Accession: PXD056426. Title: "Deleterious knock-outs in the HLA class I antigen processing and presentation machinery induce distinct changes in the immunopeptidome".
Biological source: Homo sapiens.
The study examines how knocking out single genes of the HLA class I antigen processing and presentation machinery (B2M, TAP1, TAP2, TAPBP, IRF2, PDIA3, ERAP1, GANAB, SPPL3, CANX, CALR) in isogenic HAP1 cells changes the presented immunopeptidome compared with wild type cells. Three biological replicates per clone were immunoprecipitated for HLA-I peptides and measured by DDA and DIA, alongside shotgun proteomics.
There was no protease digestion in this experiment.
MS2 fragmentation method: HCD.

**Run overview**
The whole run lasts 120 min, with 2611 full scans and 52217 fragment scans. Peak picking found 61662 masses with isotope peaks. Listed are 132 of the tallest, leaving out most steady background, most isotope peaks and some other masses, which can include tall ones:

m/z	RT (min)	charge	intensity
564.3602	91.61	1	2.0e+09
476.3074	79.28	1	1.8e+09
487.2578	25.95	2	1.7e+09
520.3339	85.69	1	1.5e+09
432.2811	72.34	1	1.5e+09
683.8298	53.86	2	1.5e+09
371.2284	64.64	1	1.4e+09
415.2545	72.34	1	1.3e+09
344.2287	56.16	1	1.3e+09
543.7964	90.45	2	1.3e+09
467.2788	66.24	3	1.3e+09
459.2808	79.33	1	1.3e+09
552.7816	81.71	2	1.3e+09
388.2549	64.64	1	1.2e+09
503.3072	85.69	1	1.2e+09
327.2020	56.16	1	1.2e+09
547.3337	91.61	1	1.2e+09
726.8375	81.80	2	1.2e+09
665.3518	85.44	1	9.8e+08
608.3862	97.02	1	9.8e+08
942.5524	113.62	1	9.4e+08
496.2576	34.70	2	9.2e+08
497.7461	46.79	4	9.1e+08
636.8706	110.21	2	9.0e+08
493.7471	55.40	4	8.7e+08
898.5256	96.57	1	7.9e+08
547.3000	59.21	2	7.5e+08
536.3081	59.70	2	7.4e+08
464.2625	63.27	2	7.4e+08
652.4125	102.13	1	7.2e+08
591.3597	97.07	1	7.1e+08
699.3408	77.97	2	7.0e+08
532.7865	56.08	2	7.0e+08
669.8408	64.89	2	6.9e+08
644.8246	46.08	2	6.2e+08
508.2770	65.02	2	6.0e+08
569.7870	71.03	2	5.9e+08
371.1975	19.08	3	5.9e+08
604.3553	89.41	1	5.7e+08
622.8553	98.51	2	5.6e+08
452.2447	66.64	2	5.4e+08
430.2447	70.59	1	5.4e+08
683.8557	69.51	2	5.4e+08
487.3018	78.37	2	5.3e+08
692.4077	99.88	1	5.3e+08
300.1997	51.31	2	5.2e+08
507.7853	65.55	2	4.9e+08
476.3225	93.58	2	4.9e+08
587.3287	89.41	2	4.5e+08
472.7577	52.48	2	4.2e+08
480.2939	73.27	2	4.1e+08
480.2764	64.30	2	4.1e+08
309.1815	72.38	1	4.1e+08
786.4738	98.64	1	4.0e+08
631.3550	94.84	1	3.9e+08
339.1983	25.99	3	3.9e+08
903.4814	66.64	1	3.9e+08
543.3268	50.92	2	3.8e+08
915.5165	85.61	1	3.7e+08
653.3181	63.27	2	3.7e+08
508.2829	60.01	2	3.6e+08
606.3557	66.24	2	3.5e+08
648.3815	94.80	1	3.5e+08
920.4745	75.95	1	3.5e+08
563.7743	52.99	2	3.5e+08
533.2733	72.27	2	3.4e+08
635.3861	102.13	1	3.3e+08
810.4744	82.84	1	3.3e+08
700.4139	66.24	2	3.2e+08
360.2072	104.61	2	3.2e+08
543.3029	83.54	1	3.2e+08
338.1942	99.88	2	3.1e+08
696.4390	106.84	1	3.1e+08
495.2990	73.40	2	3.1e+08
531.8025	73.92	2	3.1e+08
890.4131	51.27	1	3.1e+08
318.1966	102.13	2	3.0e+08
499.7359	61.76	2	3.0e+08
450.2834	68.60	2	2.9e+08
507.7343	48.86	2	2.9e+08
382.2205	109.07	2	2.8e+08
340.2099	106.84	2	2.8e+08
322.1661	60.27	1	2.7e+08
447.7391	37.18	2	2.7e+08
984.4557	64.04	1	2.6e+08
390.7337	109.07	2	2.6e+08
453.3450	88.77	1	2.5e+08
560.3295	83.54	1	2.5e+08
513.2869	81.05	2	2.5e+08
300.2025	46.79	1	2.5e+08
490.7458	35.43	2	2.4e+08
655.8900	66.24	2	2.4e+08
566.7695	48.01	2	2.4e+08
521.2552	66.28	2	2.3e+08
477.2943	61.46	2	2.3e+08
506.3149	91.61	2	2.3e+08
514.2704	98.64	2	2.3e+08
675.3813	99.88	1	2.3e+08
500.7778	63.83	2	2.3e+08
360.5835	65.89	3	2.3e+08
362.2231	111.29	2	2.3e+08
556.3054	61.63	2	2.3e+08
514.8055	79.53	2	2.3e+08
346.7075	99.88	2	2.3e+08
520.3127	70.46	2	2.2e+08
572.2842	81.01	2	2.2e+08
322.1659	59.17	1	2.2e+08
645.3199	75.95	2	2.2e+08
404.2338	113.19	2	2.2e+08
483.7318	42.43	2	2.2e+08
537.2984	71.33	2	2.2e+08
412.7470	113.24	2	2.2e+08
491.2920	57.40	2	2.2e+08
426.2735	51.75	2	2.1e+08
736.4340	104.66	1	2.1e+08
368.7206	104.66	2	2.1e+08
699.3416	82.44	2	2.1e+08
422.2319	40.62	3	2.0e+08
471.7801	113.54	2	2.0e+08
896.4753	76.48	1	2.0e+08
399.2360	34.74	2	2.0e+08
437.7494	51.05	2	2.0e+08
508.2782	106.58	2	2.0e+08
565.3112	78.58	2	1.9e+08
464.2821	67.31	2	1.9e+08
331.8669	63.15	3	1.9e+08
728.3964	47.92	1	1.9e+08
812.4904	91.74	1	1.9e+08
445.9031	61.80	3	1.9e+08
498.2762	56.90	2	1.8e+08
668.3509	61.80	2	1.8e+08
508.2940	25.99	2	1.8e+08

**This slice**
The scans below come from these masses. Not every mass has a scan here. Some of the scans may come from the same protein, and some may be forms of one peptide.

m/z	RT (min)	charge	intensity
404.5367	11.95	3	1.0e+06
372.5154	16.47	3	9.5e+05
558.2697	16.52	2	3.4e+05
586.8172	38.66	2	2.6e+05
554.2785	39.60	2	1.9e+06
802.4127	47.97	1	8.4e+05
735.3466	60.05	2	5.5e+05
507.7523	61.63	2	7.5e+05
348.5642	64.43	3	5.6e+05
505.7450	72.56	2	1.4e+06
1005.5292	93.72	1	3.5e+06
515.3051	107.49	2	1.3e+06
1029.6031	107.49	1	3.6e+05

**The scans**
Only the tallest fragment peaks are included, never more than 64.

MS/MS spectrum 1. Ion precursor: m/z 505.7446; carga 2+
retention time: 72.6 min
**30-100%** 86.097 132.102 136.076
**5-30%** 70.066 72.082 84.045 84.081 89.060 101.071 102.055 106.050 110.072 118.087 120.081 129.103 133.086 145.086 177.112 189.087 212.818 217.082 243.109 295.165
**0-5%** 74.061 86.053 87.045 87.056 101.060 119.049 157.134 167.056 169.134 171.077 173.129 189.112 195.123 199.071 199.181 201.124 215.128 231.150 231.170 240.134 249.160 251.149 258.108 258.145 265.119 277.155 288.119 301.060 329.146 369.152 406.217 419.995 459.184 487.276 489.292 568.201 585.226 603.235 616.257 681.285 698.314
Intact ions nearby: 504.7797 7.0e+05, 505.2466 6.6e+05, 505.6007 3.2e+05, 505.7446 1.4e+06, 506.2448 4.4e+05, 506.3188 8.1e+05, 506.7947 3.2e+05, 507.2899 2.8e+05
Fragment matches:
84.045: Imm-E-H2O
86.097: Imm-L/I
87.056: Imm-N
101.071: Imm-Q
102.055: Imm-E
132.102: y1+
136.076: Imm-Y
173.129: int(SI-CO)
189.087: a2+
199.071: b2-H2O+
201.124: int(SI)
217.082: b2+
240.134: int(GSI-H2O)
243.109: int(NQ)
258.145: int(GSI)
277.155: y2-H2O+
295.165: y2+
459.184: b4+
585.226: b6-H2O+
603.235: b6+
698.314: b7-H2O+
Interpretation: SENQGSIYL
Assignment confidence: 99%
From: RNA exonuclease 5 (REXO5, Q96IC2)

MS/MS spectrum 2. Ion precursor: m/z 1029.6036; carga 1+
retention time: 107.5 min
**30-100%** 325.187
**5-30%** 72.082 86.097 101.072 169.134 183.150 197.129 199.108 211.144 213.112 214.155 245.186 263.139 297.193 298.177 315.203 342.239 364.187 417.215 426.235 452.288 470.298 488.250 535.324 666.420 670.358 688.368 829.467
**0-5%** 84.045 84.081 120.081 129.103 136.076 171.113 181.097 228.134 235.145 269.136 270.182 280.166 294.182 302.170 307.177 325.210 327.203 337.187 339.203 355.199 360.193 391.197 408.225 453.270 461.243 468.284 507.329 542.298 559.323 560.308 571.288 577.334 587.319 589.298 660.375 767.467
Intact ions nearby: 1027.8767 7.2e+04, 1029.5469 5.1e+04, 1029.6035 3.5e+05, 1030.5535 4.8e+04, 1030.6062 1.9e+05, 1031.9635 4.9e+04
Fragment matches:
72.082: Imm-V
84.045: Imm-Q-NH3
86.097: Imm-L/I
101.072: Imm-Q
136.076: Imm-Y
235.145: a2+
245.186: y2+
263.139: b2+
280.166: int(VTP-H2O)
298.177: int(VTP)
325.187: int(PVQ)
339.203: int(QPL)
342.239: y3+
364.187: b3+
426.235: int(TPVQ)
452.288: y4-H2O+
453.270: y4-NH3+
461.243: b4+
470.298: y4+
535.324: int(PVQPL)
542.298: b5-H2O+
560.308: b5+
660.375: a6+
666.420: y6+
670.358: b6-H2O+
688.368: b6+
767.467: y7+
Interpretation: YVTPVQPLL
Assignment confidence: 99%
From: Terminal nucleotidyltransferase 5B (TENT5B, Q96A09)

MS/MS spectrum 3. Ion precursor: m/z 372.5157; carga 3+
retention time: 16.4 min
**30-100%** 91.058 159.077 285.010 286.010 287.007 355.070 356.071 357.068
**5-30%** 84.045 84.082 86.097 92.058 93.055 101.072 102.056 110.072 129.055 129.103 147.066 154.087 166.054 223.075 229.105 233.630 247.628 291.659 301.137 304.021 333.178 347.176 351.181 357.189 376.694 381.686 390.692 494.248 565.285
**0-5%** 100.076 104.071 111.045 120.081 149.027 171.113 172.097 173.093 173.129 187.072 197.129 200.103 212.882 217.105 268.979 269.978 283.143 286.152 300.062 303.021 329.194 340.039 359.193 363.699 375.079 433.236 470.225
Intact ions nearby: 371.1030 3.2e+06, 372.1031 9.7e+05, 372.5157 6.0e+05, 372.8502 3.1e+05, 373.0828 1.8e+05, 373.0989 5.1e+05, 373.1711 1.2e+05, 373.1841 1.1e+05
Fragment matches:
84.045: Imm-E-H2O
86.097: Imm-L/I
101.072: Imm-Q
102.056: Imm-E
110.072: Imm-H
159.077: y2-CH4SO+
166.054: y1+
223.075: y2+
247.628: b4++
283.143: b5++
286.152: b2+
329.194: a3+
347.176: b6++
351.181: prec-CH4SO+++
357.189: b3+
359.193: y4-CH4SO+
381.686: b7-H2O++
390.692: b7++
494.248: b4+
565.285: b5+
Interpretation: REAHAQSIGM[Oxidation]
Assignment confidence: 99%
From: DNA replication licensing factor MCM3 (MCM3, P25205)

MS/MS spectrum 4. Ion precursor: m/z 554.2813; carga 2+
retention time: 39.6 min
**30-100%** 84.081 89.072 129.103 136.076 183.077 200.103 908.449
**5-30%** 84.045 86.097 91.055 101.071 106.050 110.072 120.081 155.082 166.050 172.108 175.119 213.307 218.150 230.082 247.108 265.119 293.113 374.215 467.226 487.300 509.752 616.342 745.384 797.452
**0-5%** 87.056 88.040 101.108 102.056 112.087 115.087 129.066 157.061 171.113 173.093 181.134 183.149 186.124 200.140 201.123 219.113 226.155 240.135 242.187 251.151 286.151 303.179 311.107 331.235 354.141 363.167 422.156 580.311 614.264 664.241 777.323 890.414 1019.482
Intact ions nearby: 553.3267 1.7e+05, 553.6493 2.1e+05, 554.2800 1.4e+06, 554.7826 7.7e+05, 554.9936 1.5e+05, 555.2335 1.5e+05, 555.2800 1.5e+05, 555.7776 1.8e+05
Fragment matches:
84.045: Imm-E-H2O
86.097: Imm-L/I
101.071: Imm-Q
102.056: Imm-E
112.087: Imm-R-NH3
136.076: Imm-Y
172.108: a2+
175.119: y1+
183.077: b2-NH3+
200.103: b2+
265.119: int(YE-CO)
286.151: y2-NH3+
293.113: int(YE)
303.179: y2+
363.167: b3+
374.215: y3+
422.156: int(YEE)
487.300: y4+
509.752: y8-H2O++
616.342: y5+
745.384: y6+
908.449: y7+
1019.482: y8-NH3+
Interpretation: AQYEEIAQR
Assignment confidence: 90%
From: Keratin, type II cytoskeletal 6A (KRT6A, P02538) (or a close relative), a common contaminant

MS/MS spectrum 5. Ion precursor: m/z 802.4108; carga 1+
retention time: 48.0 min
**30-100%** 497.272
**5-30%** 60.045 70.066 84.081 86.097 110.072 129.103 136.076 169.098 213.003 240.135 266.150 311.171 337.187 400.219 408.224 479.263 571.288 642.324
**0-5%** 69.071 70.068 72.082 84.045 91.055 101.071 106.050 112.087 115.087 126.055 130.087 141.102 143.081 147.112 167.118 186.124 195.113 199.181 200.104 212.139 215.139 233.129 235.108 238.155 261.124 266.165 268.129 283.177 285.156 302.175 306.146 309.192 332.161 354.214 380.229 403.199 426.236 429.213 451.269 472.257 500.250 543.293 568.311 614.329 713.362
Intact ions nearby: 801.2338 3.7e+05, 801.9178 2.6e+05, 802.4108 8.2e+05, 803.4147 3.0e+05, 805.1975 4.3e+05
Fragment matches:
70.066: Imm-P
136.076: Imm-Y
141.102: int(AP-CO)
143.081: y2-H2O+
167.118: int(PP-CO)
169.098: int(AP)
195.113: int(PP)
235.108: b2+
240.135: int(AAP)
266.150: int(APP)
285.156: y4-H2O+
306.146: b3+
311.171: int(PAAA)
337.187: int(AAPP)
400.219: y5+
403.199: b4+
408.224: int(PPAAA)
472.257: a5+
497.272: y6+
500.250: b5+
543.293: a6+
568.311: y7+
571.288: b6+
614.329: a7+
642.324: b7+
713.362: b8+
Interpretation: YAAPPAAAA
Assignment confidence: 99%
From: Forkhead box protein I3 (FOXI3, A8MTJ6)

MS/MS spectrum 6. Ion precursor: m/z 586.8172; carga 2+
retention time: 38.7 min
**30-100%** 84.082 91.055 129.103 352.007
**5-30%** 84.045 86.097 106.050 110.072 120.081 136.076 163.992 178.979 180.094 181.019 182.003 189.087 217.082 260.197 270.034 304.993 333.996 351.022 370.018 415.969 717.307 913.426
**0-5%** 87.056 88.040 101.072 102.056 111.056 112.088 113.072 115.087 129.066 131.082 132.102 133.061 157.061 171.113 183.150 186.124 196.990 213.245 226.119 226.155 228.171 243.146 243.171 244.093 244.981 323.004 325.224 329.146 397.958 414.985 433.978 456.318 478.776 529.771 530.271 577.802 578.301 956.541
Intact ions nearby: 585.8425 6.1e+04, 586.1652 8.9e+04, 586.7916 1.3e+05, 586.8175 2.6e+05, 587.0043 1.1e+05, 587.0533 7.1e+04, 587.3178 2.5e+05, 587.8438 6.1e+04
Fragment matches:
84.045: Imm-E-H2O
84.082: Imm-K-NH3
86.097: Imm-L/I
87.056: Imm-N
102.056: Imm-E
132.102: y1+
189.087: a2+
217.082: b2+
243.171: y2-NH3+
260.197: y2+
456.318: y4+
478.776: y8++
577.802: prec-H2O++
578.301: prec-NH3++
717.307: b6+
913.426: b8+
956.541: y8+
Interpretation: SENKEEPVKL
Assignment confidence: 90%
From: WD repeat-containing protein 43 (WDR43, Q15061)

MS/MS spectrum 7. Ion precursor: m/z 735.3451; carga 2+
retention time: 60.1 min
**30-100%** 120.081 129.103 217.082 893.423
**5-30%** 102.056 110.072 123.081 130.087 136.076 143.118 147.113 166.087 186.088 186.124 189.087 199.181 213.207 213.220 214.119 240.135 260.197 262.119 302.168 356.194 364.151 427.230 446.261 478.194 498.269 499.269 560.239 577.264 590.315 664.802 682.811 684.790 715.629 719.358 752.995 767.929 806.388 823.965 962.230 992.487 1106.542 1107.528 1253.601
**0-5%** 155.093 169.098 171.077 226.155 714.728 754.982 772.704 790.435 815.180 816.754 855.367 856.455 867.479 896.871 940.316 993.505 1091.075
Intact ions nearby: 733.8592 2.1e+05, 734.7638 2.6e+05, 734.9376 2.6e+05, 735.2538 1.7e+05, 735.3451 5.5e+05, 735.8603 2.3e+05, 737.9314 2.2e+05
Fragment matches:
102.056: Imm-E
120.081: Imm-F
186.124: int(NV-CO)
189.087: a2+
214.119: int(NV)
217.082: b2+
260.197: y2+
262.119: int(FN)
364.151: b3+
446.261: y4+
478.194: b4+
560.239: b5-NH3+
577.264: b5+
590.315: y6+
719.358: y7+
806.388: y8+
893.423: y9+
992.487: y10+
1106.542: y11+
1253.601: y12+
Interpretation: SEFNVSSEGSGEKL
Assignment confidence: 99%
From: U3 small nucleolar RNA-associated protein 14 homolog A (UTP14A, Q9BVJ6)

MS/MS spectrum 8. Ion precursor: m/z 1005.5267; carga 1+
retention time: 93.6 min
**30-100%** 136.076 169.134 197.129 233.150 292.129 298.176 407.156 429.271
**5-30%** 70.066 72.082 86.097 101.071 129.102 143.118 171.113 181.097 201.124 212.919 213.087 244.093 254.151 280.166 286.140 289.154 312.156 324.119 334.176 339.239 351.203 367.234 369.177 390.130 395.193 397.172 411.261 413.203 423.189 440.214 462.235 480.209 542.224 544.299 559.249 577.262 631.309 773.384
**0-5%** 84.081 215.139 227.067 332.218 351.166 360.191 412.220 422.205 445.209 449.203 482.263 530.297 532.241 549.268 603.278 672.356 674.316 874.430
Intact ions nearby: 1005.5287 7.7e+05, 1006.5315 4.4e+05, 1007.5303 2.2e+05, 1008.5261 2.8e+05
Fragment matches:
70.066: Imm-P
72.082: Imm-V
86.097: Imm-L/I
101.071: Imm-Q
136.076: Imm-Y
143.118: a2+
169.134: int(PV-CO)
171.113: b2+
197.129: int(PV)
201.124: int(VT)
213.087: int(DP)
215.139: y2-H2O+
233.150: y2+
244.093: int(QD)
280.166: int(PVT-H2O)
292.129: int(YQ)
298.176: int(PVT)
312.156: int(DPV)
332.218: y3+
334.176: b3+
407.156: int(YQD)
411.261: y4-H2O+
413.203: int(DPVT)
429.271: y4+
440.214: int(QDPV)
445.209: b4-NH3+
462.235: b4+
544.299: y5+
549.268: a5+
559.249: b5-H2O+
577.262: b5+
672.356: y6+
674.316: b6+
773.384: b7+
874.430: b8+
Interpretation: GLYQDPVTL
Assignment confidence: 99%
From: E3 ubiquitin-protein ligase TRIM65 (TRIM65, Q6PJ69)

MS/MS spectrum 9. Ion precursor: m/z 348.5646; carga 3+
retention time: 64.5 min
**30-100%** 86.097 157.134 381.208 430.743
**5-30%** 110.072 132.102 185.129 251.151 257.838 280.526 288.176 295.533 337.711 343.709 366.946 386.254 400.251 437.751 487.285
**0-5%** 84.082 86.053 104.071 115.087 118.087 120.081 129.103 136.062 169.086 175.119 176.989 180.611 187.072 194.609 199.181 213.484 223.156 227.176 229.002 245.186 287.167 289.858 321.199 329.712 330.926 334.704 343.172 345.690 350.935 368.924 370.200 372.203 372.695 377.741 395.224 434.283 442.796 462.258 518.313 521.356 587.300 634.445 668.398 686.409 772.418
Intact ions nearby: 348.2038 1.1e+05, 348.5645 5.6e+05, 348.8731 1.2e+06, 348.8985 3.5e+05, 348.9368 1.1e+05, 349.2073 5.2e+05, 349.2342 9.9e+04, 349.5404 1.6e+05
Fragment matches:
84.082: Imm-K-NH3
86.097: Imm-L/I
110.072: Imm-H
132.102: y1+
194.609: b3++
223.156: a2+
227.176: y2-H2O+
245.186: y2+
251.151: b2+
287.167: b5++
334.704: b6-H2O++
343.709: b6++
370.200: b3-H2O+
400.251: b7++
668.398: b6-H2O+
686.409: b6+
Interpretation: HLHGKLILL
Assignment confidence: 99%
From: WD repeat-containing protein 43 (WDR43, Q15061)

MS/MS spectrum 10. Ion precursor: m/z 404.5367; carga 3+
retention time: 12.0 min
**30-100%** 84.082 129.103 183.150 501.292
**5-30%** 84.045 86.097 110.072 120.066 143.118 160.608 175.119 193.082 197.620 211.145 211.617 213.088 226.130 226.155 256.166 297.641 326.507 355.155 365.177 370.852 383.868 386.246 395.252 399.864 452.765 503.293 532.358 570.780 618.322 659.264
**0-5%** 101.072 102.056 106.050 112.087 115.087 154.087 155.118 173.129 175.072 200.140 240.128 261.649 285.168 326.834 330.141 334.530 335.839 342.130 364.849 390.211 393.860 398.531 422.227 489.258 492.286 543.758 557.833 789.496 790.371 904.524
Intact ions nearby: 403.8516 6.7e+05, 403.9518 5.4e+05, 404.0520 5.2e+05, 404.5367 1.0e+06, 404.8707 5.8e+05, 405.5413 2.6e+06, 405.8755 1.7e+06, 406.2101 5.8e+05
Fragment matches:
86.097: Imm-L/I
101.072: a2+
102.056: y1-H2O+
110.072: Imm-H
112.087: Imm-R-NH3
120.066: y1+
211.617: b4++
240.128: b5++
285.168: b3+
297.641: b6++
355.155: b7++
390.211: y3+
398.531: prec-H2O+++
422.227: b4+
503.293: y4+
570.780: y10++
618.322: y5+
790.371: y7+
Interpretation: AGRHGDDLRNT
Assignment confidence: 99%
From: Keratin, type II cytoskeletal 6A (KRT6A, P02538) (or a close relative), a common contaminant

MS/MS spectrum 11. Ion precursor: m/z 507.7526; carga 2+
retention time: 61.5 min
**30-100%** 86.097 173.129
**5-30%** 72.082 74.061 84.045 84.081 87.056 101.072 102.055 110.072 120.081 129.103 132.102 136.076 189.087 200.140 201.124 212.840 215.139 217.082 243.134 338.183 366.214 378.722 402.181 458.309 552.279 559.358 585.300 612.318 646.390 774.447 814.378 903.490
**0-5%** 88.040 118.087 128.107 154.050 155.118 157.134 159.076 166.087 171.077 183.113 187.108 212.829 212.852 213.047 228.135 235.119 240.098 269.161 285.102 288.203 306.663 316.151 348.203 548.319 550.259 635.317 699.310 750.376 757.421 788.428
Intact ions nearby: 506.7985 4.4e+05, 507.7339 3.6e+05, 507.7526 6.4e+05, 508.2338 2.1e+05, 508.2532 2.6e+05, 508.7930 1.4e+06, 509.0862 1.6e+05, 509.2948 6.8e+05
Fragment matches:
72.082: Imm-V
86.097: Imm-L/I
88.040: Imm-D
110.072: Imm-H
118.087: y1+
173.129: a2+
183.113: b2-H2O+
201.124: b2+
285.102: int(HM[Oxidation])
306.663: y5++
338.183: y3-CH4SO+
348.203: int(PIH)
402.181: y3+
548.319: y5-CH4SO+
612.318: y5+
750.376: b7+
814.378: y7+
Interpretation: SISDPIHM[Oxidation]V
Assignment confidence: 98%
From: Centrosomal protein of 76 kDa (CEP76, Q8TAP6)
Looks chimeric with: SEVM[Oxidation]GEPHL/2 at m/z 507.74, with y1+ 132.102, b2+ 217.082, y2+ 269.161, b3+ 316.151, y3+ 366.214, y5+ 552.279, y6+ 699.310

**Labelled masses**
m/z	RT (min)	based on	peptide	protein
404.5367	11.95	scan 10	AGRHGDDLRNT	KRT6A (or a close relative), a contaminant
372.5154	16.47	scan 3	REAHAQSIGM[Oxidation]	MCM3
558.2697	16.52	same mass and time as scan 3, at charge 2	REAHAQSIGM[Oxidation]	MCM3
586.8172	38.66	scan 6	SENKEEPVKL	WDR43
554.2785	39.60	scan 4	AQYEEIAQR	KRT6A (or a close relative), a contaminant
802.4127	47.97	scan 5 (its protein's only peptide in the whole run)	YAAPPAAAA	FOXI3 (rests on one peptide)
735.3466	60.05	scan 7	SEFNVSSEGSGEKL	UTP14A
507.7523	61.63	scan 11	SISDPIHM[Oxidation]V	CEP76
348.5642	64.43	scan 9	HLHGKLILL	WDR43
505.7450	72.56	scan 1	SENQGSIYL	REXO5
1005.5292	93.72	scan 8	GLYQDPVTL	TRIM65
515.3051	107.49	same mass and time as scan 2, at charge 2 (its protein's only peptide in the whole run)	YVTPVQPLL	TENT5B (rests on one peptide)
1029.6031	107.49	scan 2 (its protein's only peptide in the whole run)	YVTPVQPLL	TENT5B (rests on one peptide)

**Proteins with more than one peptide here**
- Scans 4 and 10: 2 peptides of Keratin, type II cytoskeletal 6A (KRT6A, P02538), a common contaminant. These scans cover residues 339-347 and 367-377 of its 564 residues. Each could also come from a close relative.
- Scans 6 and 9: 2 peptides of WD repeat-containing protein 43 (WDR43, Q15061). These scans cover residues 278-287 and 567-575 of its 677 residues.